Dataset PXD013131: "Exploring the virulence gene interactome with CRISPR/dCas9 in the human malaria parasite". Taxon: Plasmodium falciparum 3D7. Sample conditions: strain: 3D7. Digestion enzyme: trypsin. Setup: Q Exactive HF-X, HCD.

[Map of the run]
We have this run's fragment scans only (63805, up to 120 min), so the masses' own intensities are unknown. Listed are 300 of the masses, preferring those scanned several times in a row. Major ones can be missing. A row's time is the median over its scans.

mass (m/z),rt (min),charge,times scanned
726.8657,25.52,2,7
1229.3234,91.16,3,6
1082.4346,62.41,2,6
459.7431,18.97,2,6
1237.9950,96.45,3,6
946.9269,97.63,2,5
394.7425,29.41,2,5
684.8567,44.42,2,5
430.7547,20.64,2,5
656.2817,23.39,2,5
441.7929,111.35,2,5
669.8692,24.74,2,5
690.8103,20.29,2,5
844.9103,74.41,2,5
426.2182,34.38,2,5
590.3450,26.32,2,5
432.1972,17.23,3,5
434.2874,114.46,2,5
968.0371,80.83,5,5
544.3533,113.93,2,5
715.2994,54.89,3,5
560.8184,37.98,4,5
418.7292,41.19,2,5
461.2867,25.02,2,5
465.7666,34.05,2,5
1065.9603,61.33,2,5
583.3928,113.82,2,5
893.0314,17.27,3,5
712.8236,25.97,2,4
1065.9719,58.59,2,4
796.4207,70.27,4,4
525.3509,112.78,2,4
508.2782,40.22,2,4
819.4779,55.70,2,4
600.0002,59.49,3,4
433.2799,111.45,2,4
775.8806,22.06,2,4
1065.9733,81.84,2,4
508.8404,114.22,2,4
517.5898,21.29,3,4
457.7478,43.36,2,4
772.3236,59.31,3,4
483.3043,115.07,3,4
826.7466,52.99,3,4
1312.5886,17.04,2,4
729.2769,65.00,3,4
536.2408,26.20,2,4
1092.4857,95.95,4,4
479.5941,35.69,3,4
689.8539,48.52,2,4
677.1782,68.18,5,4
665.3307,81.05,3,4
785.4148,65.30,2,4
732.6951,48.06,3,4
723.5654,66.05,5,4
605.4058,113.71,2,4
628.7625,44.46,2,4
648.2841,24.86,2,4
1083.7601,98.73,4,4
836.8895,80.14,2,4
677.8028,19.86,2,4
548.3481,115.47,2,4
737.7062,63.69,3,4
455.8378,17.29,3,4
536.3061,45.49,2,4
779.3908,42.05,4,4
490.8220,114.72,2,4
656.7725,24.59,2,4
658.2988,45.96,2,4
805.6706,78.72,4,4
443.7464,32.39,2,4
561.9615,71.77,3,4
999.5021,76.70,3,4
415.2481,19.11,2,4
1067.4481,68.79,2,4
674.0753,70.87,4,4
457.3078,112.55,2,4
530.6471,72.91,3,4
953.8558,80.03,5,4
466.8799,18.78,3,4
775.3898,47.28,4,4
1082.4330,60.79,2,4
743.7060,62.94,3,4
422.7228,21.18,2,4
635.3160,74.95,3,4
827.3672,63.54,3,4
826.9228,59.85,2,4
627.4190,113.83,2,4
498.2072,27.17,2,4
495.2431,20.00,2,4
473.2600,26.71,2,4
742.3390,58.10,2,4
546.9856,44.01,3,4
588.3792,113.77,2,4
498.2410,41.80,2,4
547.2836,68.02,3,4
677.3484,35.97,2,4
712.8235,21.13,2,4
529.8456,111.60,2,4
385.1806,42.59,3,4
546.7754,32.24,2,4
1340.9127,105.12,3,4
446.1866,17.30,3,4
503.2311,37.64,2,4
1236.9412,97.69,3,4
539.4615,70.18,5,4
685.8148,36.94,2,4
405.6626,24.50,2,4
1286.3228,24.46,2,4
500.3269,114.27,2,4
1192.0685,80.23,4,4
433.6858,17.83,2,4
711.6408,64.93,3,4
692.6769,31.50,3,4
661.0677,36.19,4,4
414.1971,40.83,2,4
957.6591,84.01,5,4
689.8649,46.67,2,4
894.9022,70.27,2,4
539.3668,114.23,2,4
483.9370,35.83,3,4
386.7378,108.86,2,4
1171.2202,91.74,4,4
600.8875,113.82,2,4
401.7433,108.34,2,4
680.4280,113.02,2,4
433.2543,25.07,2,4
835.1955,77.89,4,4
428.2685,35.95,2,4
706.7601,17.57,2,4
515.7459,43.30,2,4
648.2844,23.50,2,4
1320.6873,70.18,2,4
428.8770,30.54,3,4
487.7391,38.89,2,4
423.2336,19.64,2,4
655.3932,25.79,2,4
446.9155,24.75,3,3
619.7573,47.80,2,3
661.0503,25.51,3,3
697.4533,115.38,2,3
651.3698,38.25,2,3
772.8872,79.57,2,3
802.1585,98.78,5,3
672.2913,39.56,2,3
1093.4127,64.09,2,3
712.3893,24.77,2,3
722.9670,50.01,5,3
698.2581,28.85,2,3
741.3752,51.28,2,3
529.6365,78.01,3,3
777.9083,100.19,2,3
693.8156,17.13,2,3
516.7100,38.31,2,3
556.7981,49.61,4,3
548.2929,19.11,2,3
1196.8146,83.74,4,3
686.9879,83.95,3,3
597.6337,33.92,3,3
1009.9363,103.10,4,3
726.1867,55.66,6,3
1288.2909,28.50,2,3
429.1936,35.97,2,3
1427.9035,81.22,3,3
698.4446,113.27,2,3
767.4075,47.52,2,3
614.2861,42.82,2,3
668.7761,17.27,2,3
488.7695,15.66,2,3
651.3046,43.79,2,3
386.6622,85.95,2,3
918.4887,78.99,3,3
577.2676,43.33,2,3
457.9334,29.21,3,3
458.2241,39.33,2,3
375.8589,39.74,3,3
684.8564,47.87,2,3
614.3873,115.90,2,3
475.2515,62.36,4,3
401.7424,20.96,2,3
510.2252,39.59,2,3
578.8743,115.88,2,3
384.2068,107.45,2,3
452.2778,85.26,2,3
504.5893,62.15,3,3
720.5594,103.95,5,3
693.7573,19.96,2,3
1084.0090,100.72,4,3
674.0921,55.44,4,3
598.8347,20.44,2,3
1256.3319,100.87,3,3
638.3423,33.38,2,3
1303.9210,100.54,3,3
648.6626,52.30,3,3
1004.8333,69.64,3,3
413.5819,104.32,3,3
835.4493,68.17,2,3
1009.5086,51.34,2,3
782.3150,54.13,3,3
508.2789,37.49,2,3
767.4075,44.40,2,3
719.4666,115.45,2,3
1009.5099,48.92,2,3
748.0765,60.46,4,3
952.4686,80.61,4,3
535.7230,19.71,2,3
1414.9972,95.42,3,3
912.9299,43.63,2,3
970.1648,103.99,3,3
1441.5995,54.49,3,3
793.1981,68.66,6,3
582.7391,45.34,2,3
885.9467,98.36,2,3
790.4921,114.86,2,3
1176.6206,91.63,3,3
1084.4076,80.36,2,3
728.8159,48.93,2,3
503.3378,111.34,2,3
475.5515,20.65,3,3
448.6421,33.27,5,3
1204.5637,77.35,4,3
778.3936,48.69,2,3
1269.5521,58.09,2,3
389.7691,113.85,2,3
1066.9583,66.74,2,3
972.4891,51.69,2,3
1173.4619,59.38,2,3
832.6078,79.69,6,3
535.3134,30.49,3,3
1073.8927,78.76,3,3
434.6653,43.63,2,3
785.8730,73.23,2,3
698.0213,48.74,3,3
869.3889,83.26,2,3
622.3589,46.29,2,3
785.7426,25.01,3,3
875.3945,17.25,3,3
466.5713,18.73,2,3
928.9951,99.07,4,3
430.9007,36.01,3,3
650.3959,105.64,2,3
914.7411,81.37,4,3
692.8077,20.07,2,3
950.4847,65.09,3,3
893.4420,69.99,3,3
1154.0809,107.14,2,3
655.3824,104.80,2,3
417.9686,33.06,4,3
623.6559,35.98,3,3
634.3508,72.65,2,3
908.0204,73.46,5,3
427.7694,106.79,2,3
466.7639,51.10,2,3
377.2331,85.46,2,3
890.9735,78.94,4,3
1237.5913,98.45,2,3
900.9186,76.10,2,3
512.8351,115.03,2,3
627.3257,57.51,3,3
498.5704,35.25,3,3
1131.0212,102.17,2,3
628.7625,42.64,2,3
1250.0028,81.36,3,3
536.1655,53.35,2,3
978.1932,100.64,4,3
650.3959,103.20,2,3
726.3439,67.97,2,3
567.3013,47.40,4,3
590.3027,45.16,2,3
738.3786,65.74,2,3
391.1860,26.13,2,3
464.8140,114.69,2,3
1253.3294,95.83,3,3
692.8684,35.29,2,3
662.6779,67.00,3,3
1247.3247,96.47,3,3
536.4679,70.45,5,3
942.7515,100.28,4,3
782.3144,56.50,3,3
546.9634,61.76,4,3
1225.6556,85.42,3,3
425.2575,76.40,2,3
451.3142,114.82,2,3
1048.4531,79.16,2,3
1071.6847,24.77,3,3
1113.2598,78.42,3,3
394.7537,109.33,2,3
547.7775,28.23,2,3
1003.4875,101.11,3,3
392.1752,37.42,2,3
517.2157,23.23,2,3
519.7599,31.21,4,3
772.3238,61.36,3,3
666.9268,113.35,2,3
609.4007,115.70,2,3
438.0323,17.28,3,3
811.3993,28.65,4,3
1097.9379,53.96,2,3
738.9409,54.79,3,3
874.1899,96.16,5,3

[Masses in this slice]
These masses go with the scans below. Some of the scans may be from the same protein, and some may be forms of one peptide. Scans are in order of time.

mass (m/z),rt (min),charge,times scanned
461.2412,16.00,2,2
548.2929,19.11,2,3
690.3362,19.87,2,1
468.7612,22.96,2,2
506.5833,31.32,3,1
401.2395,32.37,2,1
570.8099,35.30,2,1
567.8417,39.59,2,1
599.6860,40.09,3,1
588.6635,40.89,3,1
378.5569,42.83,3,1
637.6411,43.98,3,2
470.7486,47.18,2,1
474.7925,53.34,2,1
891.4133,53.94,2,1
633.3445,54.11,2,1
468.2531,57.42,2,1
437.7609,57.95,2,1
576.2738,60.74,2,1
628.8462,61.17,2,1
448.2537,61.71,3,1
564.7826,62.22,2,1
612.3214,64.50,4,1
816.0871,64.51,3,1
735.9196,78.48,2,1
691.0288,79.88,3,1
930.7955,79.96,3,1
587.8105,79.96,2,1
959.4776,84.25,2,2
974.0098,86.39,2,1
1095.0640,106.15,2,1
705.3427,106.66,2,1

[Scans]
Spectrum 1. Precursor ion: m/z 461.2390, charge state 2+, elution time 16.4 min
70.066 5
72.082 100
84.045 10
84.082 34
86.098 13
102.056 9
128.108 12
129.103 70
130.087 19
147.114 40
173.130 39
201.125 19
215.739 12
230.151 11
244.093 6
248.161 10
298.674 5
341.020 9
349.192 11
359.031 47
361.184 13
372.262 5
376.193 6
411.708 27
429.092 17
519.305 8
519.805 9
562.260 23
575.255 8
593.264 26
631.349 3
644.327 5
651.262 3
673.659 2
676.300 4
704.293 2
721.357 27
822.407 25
Annotated peaks: 72.082 -> imm V, 84.045 -> imm E-H2O, 84.082 -> imm K-NH3, 102.056 -> imm E, 129.103 -> y1-H2O, 130.087 -> y1-NH3, 147.114 -> y1, 173.130 -> a2, 201.125 -> b2, 230.151 -> internal-TK, 349.192 -> y3, 361.184 -> y6++, 411.708 -> y7++, 575.255 -> y5-H2O, 593.264 -> y5, 644.327 -> b6, 721.357 -> y6, 822.407 -> y7
Assignment: VTKEDAMK
Confidence: very high
Alternative assignments: none close

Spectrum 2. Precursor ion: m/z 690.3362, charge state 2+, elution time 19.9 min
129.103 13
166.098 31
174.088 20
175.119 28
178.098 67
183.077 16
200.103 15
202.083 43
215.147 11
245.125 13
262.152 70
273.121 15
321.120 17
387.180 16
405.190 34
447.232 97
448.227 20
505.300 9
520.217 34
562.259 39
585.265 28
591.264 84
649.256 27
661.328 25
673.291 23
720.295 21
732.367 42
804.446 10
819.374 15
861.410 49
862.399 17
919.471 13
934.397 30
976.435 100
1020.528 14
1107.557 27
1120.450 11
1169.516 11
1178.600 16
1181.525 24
Annotated peaks: 129.103 -> y1-H2O, 174.088 -> a2, 202.083 -> b2, 245.125 -> a3, 273.121 -> b3, 505.300 -> y4, 804.446 -> y7, 919.471 -> y8, 976.435 -> b10, 1020.528 -> y9, 1107.557 -> y10, 1178.600 -> y11
Assignment: NSASTDADITEKK
Confidence: very high
Alternative assignments: none close

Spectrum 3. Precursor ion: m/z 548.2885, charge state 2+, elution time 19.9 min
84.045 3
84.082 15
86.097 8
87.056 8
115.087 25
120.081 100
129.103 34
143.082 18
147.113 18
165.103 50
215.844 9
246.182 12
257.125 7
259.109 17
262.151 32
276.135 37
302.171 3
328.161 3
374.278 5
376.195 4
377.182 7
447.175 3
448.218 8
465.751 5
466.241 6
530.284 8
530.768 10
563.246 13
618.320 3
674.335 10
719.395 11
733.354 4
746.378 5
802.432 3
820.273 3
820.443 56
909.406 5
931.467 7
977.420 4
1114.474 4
Annotated peaks: 84.045 -> imm E-H2O, 84.082 -> imm K-NH3, 120.081 -> imm F, 129.103 -> y1-H2O, 147.113 -> y1, 246.182 -> y2, 259.109 -> b2-NH3, 276.135 -> b2, 374.278 -> y3, 377.182 -> b3, 447.175 -> internal-TSEE, 465.751 -> y8-H2O++, 466.241 -> y8-NH3++, 719.395 -> y6, 802.432 -> y7-H2O, 820.443 -> y7
Assignment: FQTSEEKVK
Confidence: very high
Alternative assignments: none close

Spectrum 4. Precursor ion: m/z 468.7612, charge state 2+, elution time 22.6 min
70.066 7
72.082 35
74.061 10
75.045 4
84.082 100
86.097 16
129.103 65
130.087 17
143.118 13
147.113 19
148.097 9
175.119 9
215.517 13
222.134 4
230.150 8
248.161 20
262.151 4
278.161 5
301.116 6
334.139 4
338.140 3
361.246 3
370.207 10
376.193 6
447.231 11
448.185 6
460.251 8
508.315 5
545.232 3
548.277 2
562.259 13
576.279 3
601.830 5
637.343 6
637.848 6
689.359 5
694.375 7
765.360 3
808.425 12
Annotated peaks: 74.061 -> imm T, 84.082 -> imm K-NH3, 86.097 -> imm L/I, 129.103 -> y1-H2O, 130.087 -> y1-NH3, 147.113 -> y1, 230.150 -> y2-H2O, 248.161 -> y2, 301.116 -> internal-NAD, 334.139 -> internal-ADF, 361.246 -> y3, 448.185 -> internal-NADF, 460.251 -> precursor-NH3++, 508.315 -> y4, 576.279 -> b5, 689.359 -> b6, 694.375 -> y6, 808.425 -> y7
Assignment: KNADFITK
Confidence: very high
Alternative assignments: none close

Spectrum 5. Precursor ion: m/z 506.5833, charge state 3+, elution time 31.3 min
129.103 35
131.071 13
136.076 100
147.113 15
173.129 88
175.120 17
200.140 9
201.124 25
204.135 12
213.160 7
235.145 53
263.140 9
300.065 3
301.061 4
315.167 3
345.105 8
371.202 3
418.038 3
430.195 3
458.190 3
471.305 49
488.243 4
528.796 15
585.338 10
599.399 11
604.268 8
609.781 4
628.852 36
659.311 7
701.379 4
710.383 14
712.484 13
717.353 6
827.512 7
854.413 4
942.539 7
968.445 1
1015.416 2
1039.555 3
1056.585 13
Annotated peaks: 129.103 -> y1-H2O, 136.076 -> imm Y, 147.113 -> y1, 173.129 -> a2, 201.124 -> b2, 204.135 -> y2, 213.160 -> internal-IV, 604.268 -> y6, 609.781 -> y11++, 659.311 -> y12++, 717.353 -> y7, 854.413 -> y8, 968.445 -> y9
Assignment: SIVSYNHLGNNDGK
Confidence: very high
Alternative assignments: none close

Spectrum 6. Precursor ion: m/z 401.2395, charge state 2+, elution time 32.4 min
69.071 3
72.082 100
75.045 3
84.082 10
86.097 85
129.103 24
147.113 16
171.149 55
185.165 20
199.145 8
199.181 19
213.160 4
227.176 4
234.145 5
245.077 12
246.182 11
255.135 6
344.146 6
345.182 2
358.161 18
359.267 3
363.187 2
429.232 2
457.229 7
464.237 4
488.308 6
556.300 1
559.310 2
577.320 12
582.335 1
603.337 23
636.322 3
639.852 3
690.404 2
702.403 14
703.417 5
Annotated peaks: 72.082 -> imm V, 84.082 -> imm K-NH3, 86.097 -> imm L/I, 129.103 -> y1-H2O, 147.113 -> y1, 171.149 -> a2, 185.165 -> internal-LV-CO, 199.145 -> b2, 213.160 -> internal-LV, 245.077 -> internal-DE, 246.182 -> y2, 344.146 -> internal-VDE, 358.161 -> internal-DEL, 359.267 -> y3, 457.229 -> internal-VDEL, 488.308 -> y4, 556.300 -> b5, 603.337 -> y5, 702.403 -> y6
Assignment: VVDELVK
Confidence: very high
Alternative assignments: none close

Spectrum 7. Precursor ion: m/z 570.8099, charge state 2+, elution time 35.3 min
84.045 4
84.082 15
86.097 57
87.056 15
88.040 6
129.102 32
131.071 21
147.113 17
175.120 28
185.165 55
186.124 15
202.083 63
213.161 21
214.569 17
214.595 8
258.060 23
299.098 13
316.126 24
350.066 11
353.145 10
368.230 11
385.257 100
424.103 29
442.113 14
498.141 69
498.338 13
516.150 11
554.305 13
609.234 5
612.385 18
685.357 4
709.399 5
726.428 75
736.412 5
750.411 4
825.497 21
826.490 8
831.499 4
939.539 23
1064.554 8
Annotated peaks: 86.097 -> imm L/I, 87.056 -> imm N, 175.120 -> y1, 202.083 -> b2, 299.098 -> b3-NH3, 316.126 -> b3, 368.230 -> y3-NH3, 385.257 -> y3, 498.338 -> y4, 612.385 -> y5, 709.399 -> y6-NH3, 726.428 -> y6, 825.497 -> y7, 939.539 -> y8
Assignment: SNNVNNIPLR
Confidence: very high
Alternative assignments: none close

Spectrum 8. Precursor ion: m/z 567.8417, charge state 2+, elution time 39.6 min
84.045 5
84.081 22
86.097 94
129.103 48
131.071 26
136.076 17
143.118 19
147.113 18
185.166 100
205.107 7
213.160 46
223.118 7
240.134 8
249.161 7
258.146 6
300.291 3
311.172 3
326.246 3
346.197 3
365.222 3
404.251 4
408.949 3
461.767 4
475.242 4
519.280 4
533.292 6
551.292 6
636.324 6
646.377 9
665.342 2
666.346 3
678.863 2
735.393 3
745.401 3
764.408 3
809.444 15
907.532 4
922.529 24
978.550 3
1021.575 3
Annotated peaks: 84.045 -> imm E-H2O, 84.081 -> imm K-NH3, 86.097 -> imm L/I, 129.103 -> y1-H2O, 136.076 -> imm Y, 147.113 -> y1, 185.166 -> a2, 213.160 -> b2, 258.146 -> y2-H2O, 326.246 -> b3, 404.251 -> y3, 461.767 -> y7++, 519.280 -> internal-LYLE, 533.292 -> y4, 646.377 -> y5, 809.444 -> y6, 922.529 -> y7
Assignment: LVLYLEKEK
Confidence: very high
Alternative assignments: none close

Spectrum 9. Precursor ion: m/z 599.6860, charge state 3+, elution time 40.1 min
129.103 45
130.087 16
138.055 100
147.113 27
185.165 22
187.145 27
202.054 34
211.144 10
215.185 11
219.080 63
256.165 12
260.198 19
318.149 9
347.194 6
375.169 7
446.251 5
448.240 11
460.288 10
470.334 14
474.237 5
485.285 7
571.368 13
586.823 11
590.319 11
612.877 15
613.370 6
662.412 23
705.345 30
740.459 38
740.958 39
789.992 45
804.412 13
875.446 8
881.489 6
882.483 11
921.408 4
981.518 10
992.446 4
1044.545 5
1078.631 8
Annotated peaks: 129.103 -> y1-H2O, 130.087 -> y1-NH3, 147.113 -> y1, 187.145 -> y3++, 211.144 -> internal-PI, 219.080 -> b2, 256.165 -> internal-VGV, 260.198 -> y2, 318.149 -> b3, 375.169 -> b4, 470.334 -> y4, 474.237 -> b5, 612.877 -> y12++, 662.412 -> y13++, 740.459 -> y15++, 740.958 -> y15++ isotope, 789.992 -> y16++
Assignment: AM[Oxidation]VGVVGAGGRIDKPILK
Confidence: very high
Alternative assignments: none close

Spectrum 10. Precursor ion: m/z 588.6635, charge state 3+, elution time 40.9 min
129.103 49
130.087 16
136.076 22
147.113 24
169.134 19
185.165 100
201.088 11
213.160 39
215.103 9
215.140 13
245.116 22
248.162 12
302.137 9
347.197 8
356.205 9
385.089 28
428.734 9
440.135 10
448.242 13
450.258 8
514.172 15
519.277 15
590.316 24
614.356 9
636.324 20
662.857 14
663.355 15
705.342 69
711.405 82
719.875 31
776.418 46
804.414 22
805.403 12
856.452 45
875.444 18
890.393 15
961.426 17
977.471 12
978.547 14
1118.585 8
Annotated peaks: 129.103 -> y1-H2O, 130.087 -> y1-NH3, 147.113 -> y1, 347.197 -> y6-H2O++, 356.205 -> y6++, 428.734 -> b7++, 614.356 -> y5, 711.405 -> y6, 856.452 -> b7
Assignment: ILRESEQPVPPQLEK via the M+1 peak
Confidence: high
Alternative assignments: none close

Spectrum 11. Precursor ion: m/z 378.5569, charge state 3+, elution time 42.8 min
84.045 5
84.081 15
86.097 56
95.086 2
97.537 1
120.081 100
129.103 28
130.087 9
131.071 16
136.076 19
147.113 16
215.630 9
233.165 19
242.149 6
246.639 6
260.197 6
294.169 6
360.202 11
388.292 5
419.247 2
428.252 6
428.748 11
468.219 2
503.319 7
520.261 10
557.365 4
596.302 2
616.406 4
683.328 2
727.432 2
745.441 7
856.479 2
Annotated peaks: 84.045 -> imm E-H2O, 84.081 -> imm K-NH3, 86.097 -> imm L/I, 120.081 -> imm F, 129.103 -> y1-H2O, 130.087 -> y1-NH3, 147.113 -> y1, 233.165 -> a2, 242.149 -> internal-LQ, 260.197 -> y2, 388.292 -> y3, 428.252 -> y7-H2O++, 428.748 -> y7-NH3++, 503.319 -> y4, 616.406 -> y5, 727.432 -> y6-H2O, 745.441 -> y6, 856.479 -> y7-NH3
Assignment: FLQEIDKIK
Confidence: very high
Alternative assignments: none close

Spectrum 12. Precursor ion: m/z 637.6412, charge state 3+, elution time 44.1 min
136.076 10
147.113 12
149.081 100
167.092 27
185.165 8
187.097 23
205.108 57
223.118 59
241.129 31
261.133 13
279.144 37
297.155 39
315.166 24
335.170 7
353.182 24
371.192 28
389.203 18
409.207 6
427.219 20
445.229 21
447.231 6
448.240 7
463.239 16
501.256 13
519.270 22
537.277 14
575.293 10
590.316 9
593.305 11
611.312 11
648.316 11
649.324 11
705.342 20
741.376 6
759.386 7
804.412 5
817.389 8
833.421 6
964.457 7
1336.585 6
Annotated peaks: 136.076 -> imm Y, 147.113 -> y1, 409.207 -> y7++, 648.316 -> y11++, 817.389 -> y7, 964.457 -> y8
Assignment: DDKEKPPHFTAFMGYK
Confidence: high
Alternative assignments: none close

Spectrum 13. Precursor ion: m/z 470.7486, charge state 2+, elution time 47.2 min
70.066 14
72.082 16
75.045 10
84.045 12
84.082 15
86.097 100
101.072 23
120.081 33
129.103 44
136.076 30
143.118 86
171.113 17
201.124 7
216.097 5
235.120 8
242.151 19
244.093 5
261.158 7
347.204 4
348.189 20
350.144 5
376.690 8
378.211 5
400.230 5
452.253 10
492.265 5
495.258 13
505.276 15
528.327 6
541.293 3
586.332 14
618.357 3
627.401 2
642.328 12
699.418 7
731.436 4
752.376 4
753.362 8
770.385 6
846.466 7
Annotated peaks: 84.045 -> imm Q-NH3, 84.082 -> imm K-NH3, 86.097 -> imm L/I, 101.072 -> imm Q, 120.081 -> imm F, 129.103 -> y1-H2O, 143.118 -> a2, 171.113 -> b2, 242.151 -> internal-IQ, 261.158 -> y2, 348.189 -> y3, 376.690 -> y6-H2O++, 495.258 -> y4, 642.328 -> y5, 752.376 -> y6-H2O, 753.362 -> y6-NH3, 770.385 -> y6
Assignment: GIQFFSNK
Confidence: very high
Alternative assignments: none close

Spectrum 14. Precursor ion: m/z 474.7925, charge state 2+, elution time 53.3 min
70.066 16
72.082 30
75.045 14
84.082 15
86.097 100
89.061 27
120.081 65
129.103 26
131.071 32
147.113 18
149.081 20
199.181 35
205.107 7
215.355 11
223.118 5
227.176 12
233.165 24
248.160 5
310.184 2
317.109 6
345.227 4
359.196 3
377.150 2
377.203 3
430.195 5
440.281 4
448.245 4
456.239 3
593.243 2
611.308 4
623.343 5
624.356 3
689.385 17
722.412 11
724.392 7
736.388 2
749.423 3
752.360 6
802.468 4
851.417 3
Annotated peaks: 72.082 -> imm V, 84.082 -> imm K-NH3, 86.097 -> imm L/I, 120.081 -> imm F, 129.103 -> y1-H2O, 147.113 -> y1, 199.181 -> a2, 227.176 -> b2, 248.160 -> y2, 359.196 -> y3-H2O, 377.203 -> y3, 623.343 -> y5, 722.412 -> y6, 802.468 -> b7
Assignment: IIVFVETK
Confidence: very high
Alternative assignments: none close

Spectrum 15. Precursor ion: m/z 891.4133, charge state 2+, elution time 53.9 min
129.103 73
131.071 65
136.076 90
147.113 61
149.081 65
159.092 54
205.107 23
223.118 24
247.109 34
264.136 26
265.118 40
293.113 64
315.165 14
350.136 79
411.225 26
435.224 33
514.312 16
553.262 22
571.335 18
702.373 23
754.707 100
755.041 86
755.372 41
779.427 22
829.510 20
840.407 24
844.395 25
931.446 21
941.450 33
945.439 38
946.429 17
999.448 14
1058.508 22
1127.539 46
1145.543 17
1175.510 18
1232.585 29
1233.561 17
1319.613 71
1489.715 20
Annotated peaks: 129.103 -> y1-H2O, 136.076 -> imm Y, 147.113 -> y1, 265.118 -> a2, 293.113 -> b2, 350.136 -> b3, 553.262 -> y4, 844.395 -> y6, 945.439 -> y7, 1058.508 -> y8, 1127.539 -> y9-H2O, 1145.543 -> y9, 1232.585 -> y10, 1319.613 -> y11, 1489.715 -> y13
Assignment: YEGISSSLTYQDYQK
Confidence: very high
Alternative assignments: none close

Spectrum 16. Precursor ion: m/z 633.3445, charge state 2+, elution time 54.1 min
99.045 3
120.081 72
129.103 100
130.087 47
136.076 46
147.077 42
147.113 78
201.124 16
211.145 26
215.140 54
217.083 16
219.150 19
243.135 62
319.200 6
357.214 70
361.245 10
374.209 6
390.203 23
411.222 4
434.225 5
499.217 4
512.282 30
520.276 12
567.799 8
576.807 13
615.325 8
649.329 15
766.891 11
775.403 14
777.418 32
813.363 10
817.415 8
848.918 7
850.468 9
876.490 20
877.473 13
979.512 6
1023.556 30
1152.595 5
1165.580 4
Annotated peaks: 120.081 -> imm F, 129.103 -> y1-H2O, 130.087 -> y1-NH3, 147.113 -> y1, 215.140 -> a2, 243.135 -> b2, 357.214 -> internal-VKE, 390.203 -> b3, 512.282 -> y8++, 520.276 -> y4, 567.799 -> y9-H2O++, 576.807 -> y9++, 649.329 -> y5, 777.418 -> y6, 876.490 -> y7, 1023.556 -> y8, 1152.595 -> y9
Assignment: LEFVKEMLEK
Confidence: very high
Alternative assignments: none close

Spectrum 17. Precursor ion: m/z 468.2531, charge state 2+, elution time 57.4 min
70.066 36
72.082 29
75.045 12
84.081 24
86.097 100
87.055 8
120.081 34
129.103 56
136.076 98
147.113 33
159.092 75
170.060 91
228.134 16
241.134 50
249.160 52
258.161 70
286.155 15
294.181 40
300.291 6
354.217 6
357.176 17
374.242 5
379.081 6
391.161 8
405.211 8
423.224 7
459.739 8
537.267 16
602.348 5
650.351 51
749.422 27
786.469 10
Annotated peaks: 72.082 -> imm V, 84.081 -> imm K-NH3, 86.097 -> imm L/I, 87.055 -> imm N, 120.081 -> imm F, 129.103 -> y1-H2O, 147.113 -> y1, 159.092 -> imm W, 228.134 -> internal-LN, 258.161 -> a2, 286.155 -> b2, 294.181 -> y2, 357.176 -> internal-LNE, 391.161 -> internal-NEF, 405.211 -> y3-H2O, 423.224 -> y3, 459.739 -> precursor-NH3++, 537.267 -> y4, 650.351 -> y5, 749.422 -> y6
Assignment: WVLNEFK
Confidence: very high
Alternative assignments: none close

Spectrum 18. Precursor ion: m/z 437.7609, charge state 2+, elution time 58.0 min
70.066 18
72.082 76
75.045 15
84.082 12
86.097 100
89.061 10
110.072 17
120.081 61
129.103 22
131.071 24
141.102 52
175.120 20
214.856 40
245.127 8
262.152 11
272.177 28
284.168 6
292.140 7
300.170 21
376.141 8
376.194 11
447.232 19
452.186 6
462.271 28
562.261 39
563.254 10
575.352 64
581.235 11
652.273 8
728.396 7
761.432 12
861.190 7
Annotated peaks: 86.097 -> imm L/I, 175.120 -> y1, 245.127 -> y2-NH3, 262.152 -> y2, 272.177 -> a2, 300.170 -> b2, 462.271 -> y4, 575.352 -> y5, 761.432 -> y6
Assignment: IWISLSR
Confidence: very high
Alternative assignments: none close

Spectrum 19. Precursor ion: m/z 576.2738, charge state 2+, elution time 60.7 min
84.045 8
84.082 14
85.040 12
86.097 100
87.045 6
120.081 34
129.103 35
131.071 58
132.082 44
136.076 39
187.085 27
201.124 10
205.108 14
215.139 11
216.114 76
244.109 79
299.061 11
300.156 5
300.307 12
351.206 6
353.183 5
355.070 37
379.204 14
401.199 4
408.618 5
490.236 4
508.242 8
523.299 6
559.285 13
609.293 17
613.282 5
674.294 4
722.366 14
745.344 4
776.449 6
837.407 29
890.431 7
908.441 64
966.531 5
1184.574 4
Annotated peaks: 84.045 -> imm E-H2O, 84.082 -> imm K-NH3, 86.097 -> imm L/I, 129.103 -> y1-H2O, 215.139 -> internal-LT, 216.114 -> a2, 244.109 -> b2, 300.156 -> internal-ADL, 353.183 -> y6-NH3++, 379.204 -> y3, 490.236 -> y4-H2O, 508.242 -> y4, 609.293 -> y5, 722.366 -> y6, 837.407 -> y7, 890.431 -> y8-H2O, 908.441 -> y8
Assignment: GWADLTETMK
Confidence: very high
Alternative assignments: none close

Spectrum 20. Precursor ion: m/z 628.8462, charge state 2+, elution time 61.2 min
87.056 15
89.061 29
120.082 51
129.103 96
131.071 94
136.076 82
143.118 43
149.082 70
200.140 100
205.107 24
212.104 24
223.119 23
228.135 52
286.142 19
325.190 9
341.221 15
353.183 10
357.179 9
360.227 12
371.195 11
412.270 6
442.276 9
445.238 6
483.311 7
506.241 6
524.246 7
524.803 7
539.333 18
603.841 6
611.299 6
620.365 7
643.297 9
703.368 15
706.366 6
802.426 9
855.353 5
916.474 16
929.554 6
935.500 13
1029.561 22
Annotated peaks: 87.056 -> a1, 129.103 -> y1-H2O, 200.140 -> a2, 228.135 -> b2, 341.221 -> b3, 360.227 -> y3, 703.368 -> y6, 802.426 -> y7, 916.474 -> y8, 1029.561 -> y9
Assignment: NILNVVDEVNK
Confidence: very high
Alternative assignments: none close

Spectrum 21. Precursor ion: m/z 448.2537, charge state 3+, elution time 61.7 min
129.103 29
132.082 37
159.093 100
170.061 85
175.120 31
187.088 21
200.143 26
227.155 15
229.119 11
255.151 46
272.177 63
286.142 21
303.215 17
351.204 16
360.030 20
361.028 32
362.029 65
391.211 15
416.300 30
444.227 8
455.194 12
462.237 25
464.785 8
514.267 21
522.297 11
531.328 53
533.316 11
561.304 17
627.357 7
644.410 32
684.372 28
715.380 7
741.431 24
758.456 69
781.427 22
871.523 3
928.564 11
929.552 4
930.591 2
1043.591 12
Annotated peaks: 159.093 -> imm W, 175.120 -> y1, 200.143 -> y3-NH3++, 229.119 -> internal-ID, 272.177 -> a2, 286.142 -> internal-IDG, 303.215 -> y2, 416.300 -> y3, 464.785 -> y8++, 522.297 -> y9++, 531.328 -> y4, 644.410 -> y5, 741.431 -> y6-NH3, 758.456 -> y6, 928.564 -> y8, 1043.591 -> y9
Assignment: WIDGINLDIKR
Confidence: very high
Alternative assignments: none close
Another precursor seems to contribute: KGFEVPGLYGFK (3+, m/z 447.91): 351.204 -> y3, 462.237 -> b4, 514.267 -> y4, 561.304 -> b5, 627.357 -> y5, 684.372 -> y6, 715.380 -> b7, 781.427 -> y7

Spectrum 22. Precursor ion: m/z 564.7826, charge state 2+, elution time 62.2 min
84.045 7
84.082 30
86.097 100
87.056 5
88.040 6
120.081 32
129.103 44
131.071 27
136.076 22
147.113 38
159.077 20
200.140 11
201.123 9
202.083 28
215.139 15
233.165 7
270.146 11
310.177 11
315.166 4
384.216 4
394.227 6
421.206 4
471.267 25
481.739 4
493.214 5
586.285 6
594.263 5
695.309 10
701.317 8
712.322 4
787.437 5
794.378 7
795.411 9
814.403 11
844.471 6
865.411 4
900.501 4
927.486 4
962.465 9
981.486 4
Annotated peaks: 84.045 -> imm E-H2O, 84.082 -> imm K-NH3, 86.097 -> imm L/I, 87.056 -> imm N, 88.040 -> imm D, 120.081 -> imm F, 129.103 -> y1-H2O, 136.076 -> imm Y, 147.113 -> y1, 202.083 -> b2, 310.177 -> y2, 315.166 -> b3, 421.206 -> y3-H2O, 586.285 -> y4, 701.317 -> y5, 814.403 -> y6, 927.486 -> y7
Assignment: SNILDFEYK
Confidence: very high
Alternative assignments: none close

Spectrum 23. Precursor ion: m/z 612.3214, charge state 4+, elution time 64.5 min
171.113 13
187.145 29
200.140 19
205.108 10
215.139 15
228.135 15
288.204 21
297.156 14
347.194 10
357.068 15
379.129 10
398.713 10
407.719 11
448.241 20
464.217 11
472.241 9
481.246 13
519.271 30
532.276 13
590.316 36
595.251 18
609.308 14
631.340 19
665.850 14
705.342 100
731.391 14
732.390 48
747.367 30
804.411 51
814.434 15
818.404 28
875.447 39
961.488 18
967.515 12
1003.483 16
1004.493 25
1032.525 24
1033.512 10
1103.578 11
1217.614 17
Annotated peaks: 609.308 -> y11++, 665.850 -> y12++, 747.367 -> b6, 818.404 -> b7, 1003.483 -> b9, 1103.578 -> y10, 1217.614 -> y11
Assignment: KENFLDAANLINDDSGLNNLKK
Confidence: low
Alternative assignments: KENFLDAANLLNDDSGLNNLKK, low
I/L variants: identical fragment masses.
Another precursor seems to contribute: TLKGETTTEAVDAATAEK (3+, m/z 612.65): 215.139 -> b2, 347.194 -> y3, 448.241 -> y4, 590.316 -> y6, 705.342 -> y7, 731.391 -> b7, 804.411 -> y8, 875.447 -> y9, 961.488 -> b9, 1004.493 -> y10, 1032.525 -> b10

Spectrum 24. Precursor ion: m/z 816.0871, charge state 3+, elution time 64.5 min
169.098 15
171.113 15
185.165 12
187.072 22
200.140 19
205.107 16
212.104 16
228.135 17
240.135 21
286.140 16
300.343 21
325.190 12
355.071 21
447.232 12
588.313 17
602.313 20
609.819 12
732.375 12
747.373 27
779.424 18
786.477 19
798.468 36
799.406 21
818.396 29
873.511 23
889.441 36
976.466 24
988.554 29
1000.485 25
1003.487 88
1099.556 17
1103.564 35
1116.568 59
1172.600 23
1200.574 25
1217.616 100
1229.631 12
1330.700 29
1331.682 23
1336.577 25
Annotated peaks: 171.113 -> internal-GL, 187.072 -> internal-DA, 200.140 -> internal-NL-CO, 228.135 -> internal-NL, 240.135 -> b2-H2O, 747.373 -> b6, 779.424 -> y14++, 786.477 -> y7, 818.396 -> b7, 873.511 -> y8, 889.441 -> b8, 988.554 -> y9, 1003.487 -> b9, 1099.556 -> b10-NH3, 1103.564 -> y10, 1116.568 -> b10, 1200.574 -> y11-NH3, 1217.616 -> y11, 1229.631 -> b11, 1330.700 -> y12
Assignment: KENFLDAANLINDDSGLNNLKK
Confidence: low
Alternative assignments: KENFLDAANLLNDDSGLNNLKK, low
I/L variants: identical fragment masses.

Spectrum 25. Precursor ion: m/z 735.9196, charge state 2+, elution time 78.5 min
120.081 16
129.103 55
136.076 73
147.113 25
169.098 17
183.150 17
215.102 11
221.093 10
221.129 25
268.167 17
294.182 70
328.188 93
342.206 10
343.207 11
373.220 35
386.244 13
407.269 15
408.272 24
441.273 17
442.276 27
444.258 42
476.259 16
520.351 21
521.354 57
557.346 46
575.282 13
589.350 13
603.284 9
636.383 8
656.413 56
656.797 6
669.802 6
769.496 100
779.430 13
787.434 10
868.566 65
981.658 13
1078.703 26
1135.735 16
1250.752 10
Annotated peaks: 136.076 -> imm Y, 169.098 -> internal-AP, 221.093 -> b2, 268.167 -> internal-GPI, 373.220 -> y3, 444.258 -> y4, 557.346 -> y5, 575.282 -> a6, 603.284 -> b6, 656.413 -> y6, 769.496 -> y7, 868.566 -> y8, 981.658 -> y9, 1078.703 -> y10, 1135.735 -> y11, 1250.752 -> y12
Assignment: YGDGPIVLVLAPTR
Confidence: very high
Alternative assignments: none close

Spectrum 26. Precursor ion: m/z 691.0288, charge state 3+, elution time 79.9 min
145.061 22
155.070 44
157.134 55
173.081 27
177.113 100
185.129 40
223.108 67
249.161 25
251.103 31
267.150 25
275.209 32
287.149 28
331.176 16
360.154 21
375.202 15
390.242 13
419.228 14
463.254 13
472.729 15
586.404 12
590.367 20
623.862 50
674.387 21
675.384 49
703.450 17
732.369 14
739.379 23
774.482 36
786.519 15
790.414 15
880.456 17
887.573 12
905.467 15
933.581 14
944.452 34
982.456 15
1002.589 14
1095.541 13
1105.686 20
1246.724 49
Annotated peaks: 145.061 -> b2, 360.154 -> internal-PFD, 390.242 -> y3, 590.367 -> y5, 623.862 -> y11++, 674.387 -> y12++, 703.450 -> y6, 774.482 -> y7, 887.573 -> y8, 1002.589 -> y9, 1246.724 -> y11
Assignment: SGESYVTTPFDIALSISKR
Confidence: very high
Alternative assignments: none close

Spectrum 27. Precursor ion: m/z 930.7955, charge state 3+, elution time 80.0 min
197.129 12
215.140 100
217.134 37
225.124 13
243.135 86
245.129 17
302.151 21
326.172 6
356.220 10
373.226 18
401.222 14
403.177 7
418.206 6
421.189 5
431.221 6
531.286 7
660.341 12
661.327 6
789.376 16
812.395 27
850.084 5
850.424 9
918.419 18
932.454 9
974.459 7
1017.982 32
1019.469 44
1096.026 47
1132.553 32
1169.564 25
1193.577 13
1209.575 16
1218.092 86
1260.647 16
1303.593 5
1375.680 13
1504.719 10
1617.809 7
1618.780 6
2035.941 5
Annotated peaks: 215.140 -> a2, 217.134 -> internal-PF-CO, 225.124 -> b2-H2O, 243.135 -> b2, 245.129 -> internal-PF, 302.151 -> internal-PFG, 356.220 -> b3, 401.222 -> internal-PFGV, 418.206 -> y3, 531.286 -> y4, 789.376 -> y6, 812.395 -> y21+++, 850.084 -> y22+++, 850.424 -> y22+++ isotope, 918.419 -> y7, 974.459 -> y16++, 1017.982 -> y17++, 1019.469 -> y8, 1096.026 -> y19++, 1132.553 -> y9, 1169.564 -> y20++, 1209.575 -> y21-NH3++, 1218.092 -> y21++, 1260.647 -> y10, 1375.680 -> y11, 1504.719 -> y12, 1617.809 -> y13
Assignment: EILPFGVSNSELEDKLTEEELNER
Confidence: very high
Alternative assignments: none close

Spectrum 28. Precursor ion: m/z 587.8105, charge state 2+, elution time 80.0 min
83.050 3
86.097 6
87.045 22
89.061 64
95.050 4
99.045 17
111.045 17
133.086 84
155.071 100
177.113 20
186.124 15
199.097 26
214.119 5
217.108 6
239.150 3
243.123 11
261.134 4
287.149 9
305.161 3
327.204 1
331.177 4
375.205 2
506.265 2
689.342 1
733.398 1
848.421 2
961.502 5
Annotated peaks: 86.097 -> imm L/I, 186.124 -> a2, 214.119 -> b2, 327.204 -> b3, 506.265 -> y4, 733.398 -> y6, 848.421 -> y7, 961.502 -> y8
Assignment: NVLDNILDMK
Confidence: high
Alternative assignments: none close

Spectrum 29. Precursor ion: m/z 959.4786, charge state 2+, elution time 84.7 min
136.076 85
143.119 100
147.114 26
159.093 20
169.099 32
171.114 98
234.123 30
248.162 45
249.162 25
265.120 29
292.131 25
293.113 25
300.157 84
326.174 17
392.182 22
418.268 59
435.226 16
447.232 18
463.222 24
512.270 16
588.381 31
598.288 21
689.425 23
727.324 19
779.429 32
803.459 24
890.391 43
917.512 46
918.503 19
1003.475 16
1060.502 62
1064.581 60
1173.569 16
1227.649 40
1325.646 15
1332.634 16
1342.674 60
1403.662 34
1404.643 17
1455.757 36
Annotated peaks: 136.076 -> imm Y, 143.119 -> a2, 147.114 -> y1, 171.114 -> b2, 248.162 -> y2, 265.120 -> internal-EY-CO, 293.113 -> internal-EY, 300.157 -> b3, 392.182 -> internal-YLD, 418.268 -> y4, 435.226 -> a4, 463.222 -> b4, 588.381 -> y6, 689.425 -> y7, 917.512 -> y9, 1064.581 -> y10, 1227.649 -> y11, 1325.646 -> y12-NH3, 1342.674 -> y12, 1455.757 -> y13
Assignment: GIEYLDYFNNTGIGITK
Confidence: high
Alternative assignments: none close

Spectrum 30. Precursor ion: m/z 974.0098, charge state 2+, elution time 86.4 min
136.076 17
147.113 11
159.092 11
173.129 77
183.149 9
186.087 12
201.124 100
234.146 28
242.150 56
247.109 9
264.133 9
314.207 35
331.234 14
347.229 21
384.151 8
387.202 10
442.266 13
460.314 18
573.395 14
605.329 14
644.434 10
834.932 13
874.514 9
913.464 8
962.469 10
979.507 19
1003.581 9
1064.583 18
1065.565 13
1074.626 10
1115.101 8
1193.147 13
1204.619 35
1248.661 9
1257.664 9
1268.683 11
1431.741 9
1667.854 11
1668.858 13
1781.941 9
Annotated peaks: none made
Assignment: no confident match

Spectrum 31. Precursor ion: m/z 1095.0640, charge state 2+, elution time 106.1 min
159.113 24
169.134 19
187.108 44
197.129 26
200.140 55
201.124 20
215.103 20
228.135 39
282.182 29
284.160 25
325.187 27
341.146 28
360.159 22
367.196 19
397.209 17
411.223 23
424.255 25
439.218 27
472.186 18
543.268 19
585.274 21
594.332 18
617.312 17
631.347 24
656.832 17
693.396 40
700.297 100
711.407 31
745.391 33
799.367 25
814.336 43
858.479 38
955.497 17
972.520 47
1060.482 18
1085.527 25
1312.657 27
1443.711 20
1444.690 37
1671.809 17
Annotated peaks: 200.140 -> a2, 201.124 -> y2-H2O, 228.135 -> b2, 284.160 -> internal-PVS, 325.187 -> b3, 341.146 -> internal-PNE, 360.159 -> internal-MID, 424.255 -> b4, 472.186 -> internal-PNEM, 585.274 -> internal-PNEMI, 594.332 -> b6-H2O, 631.347 -> internal-PVSTVF, 693.396 -> b7-H2O, 700.297 -> internal-PNEMID, 711.407 -> b7, 858.479 -> b8, 955.497 -> b9-NH3, 972.520 -> b9, 1312.657 -> b12, 1443.711 -> b13, 1671.809 -> b15
Assignment: NLPVSTVFNPNEMIDVISVT
Confidence: high
Alternative assignments: none close

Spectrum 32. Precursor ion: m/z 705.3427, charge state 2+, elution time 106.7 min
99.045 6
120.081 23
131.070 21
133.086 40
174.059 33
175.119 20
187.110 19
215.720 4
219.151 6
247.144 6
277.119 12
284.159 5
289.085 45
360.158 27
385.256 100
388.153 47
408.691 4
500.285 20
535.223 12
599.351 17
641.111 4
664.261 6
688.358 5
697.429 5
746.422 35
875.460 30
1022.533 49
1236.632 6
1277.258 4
Annotated peaks: 120.081 -> imm F, 174.059 -> b1, 175.119 -> y1, 219.151 -> internal-VF-CO, 247.144 -> internal-VF, 277.119 -> internal-FE, 289.085 -> b2, 360.158 -> a3, 385.256 -> y3, 388.153 -> b3, 500.285 -> y4, 535.223 -> b4, 599.351 -> y5, 664.261 -> b5, 746.422 -> y6, 875.460 -> y7, 1022.533 -> y8, 1236.632 -> y10
Assignment: [Acetyl]-MDVFEFVDPLR
Confidence: very high
Alternative assignments: none close

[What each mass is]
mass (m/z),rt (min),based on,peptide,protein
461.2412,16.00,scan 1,VTKEDAMK,"60S ribosomal protein L11a, putative (Q8IBQ6)"
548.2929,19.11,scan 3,FQTSEEKVK,60S ribosomal protein L3 (Q8IJC6)
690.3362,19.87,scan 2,NSASTDADITEKK,60S ribosomal protein L3 (Q8IJC6)
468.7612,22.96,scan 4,KNADFITK,RNA helicase (Q8IL13)
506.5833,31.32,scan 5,SIVSYNHLGNNDGK,INO1
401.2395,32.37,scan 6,VVDELVK,AMMECR1 domain-containing protein (C0H5F2)
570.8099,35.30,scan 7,SNNVNNIPLR,RNA helicase (Q8IL13)
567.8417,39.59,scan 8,LVLYLEKEK,Kelch protein K13 (Q8IDQ2)
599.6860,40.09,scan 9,AM[Oxidation]VGVVGAGGRIDKPILK,60S ribosomal protein L2 (Q8I3T9)
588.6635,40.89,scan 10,ILRESEQPVPPQLEK via the M+1 peak,RNA helicase (Q8IL13)
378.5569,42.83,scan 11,FLQEIDKIK,Kelch protein K13 (Q8IDQ2)
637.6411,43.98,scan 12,DDKEKPPHFTAFMGYK,60S ribosomal protein L3 (Q8IJC6)
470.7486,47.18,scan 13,GIQFFSNK,INO1
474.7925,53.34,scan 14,IIVFVETK,RNA helicase (Q8IL13)
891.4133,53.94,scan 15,YEGISSSLTYQDYQK,AMMECR1 domain-containing protein (C0H5F2)
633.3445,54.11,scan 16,LEFVKEMLEK,60S ribosomal protein L3 (Q8IJC6)
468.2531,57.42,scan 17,WVLNEFK,RNA helicase (Q8IL13)
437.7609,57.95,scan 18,IWISLSR,"Phospholipase, putative (C6KTC8)"
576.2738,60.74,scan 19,GWADLTETMK,Plasmodium RESA N-terminal domain-containing protein (Q8IAK9)
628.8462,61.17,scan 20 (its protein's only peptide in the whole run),NILNVVDEVNK,Cytoadherence linked asexual protein 8 (A0A143ZVM1) (rests on one peptide)
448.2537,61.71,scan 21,WIDGINLDIKR,Coronin (Q8I4S2)
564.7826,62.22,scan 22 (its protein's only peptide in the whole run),SNILDFEYK,"tRNA m5C-methyltransferase, putative (Q8IC28) (rests on one peptide)"
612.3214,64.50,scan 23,KENFLDAANLINDDSGLNNLKK (I or L uncertain),Kelch protein K13 (Q8IDQ2)
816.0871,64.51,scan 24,KENFLDAANLINDDSGLNNLKK (I or L uncertain),Kelch protein K13 (Q8IDQ2)
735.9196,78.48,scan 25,YGDGPIVLVLAPTR,RNA helicase (Q8IL13)
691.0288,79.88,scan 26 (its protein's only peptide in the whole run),SGESYVTTPFDIALSISKR,threonine--tRNA ligase (Q8IIA4) (rests on one peptide)
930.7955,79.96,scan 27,EILPFGVSNSELEDKLTEEELNER,Plasmodium RESA N-terminal domain-containing protein (Q8IAK9)
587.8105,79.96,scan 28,NVLDNILDMK,Coronin (Q8I4S2)
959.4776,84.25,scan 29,GIEYLDYFNNTGIGITK,"Phospholipase, putative (C6KTC8)"
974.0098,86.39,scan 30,unlabelled,-
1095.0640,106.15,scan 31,NLPVSTVFNPNEMIDVISVT,60S ribosomal protein L3 (Q8IJC6)
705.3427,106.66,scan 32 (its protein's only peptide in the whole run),[Acetyl]-MDVFEFVDPLR,"DNA helicase, putative (C0H4V8) (rests on one peptide)"

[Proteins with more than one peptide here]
- Scans 2, 3, 12, 16 and 31: 5 peptides of 60S ribosomal protein L3 (PF3D7_1027800, Q8IJC6). These scans cover residues 35-50, 189-218, 289-301 and 367-375 of its 386 residues.
- Scans 4, 7, 10, 14, 17 and 25: 6 peptides of RNA helicase (PF3D7_1445900, Q8IL13). These scans cover residues 183-196, 363-378, 401-407, 478-492 and 512-521 of its 527 residues.
- Scans 5 and 13: 2 peptides of Inositol-3-phosphate synthase 1 (INO1, Q8I3Y8). These scans cover residues 6-13 and 352-365 of its 604 residues.
- Scans 6 and 15: 2 peptides of AMMECR1 domain-containing protein (PF3D7_1333400, C0H5F2). These scans cover residues 21-27 and 214-228 of its 238 residues.
- Scans 8, 11, 23 and 24: 3 peptides of Kelch protein K13 (PF3D7_1343700, Q8IDQ2). These scans cover residues 168-189 and 309-326 of its 726 residues.
- Scans 18 and 29: 2 peptides of Phospholipase, putative (PF3D7_0629300, C6KTC8). These scans cover residues 481-487 and 531-547 of its 863 residues.
- Scans 19 and 27: 2 peptides of Plasmodium RESA N-terminal domain-containing protein (PF3D7_0801000, Q8IAK9). These scans cover residues 1067-1090 and 1193-1202 of its 1219 residues.
- Scans 21 and 28: 2 peptides of Coronin (PF3D7_1251200, Q8I4S2). These scans cover residues 374-384 and 584-593 of its 602 residues.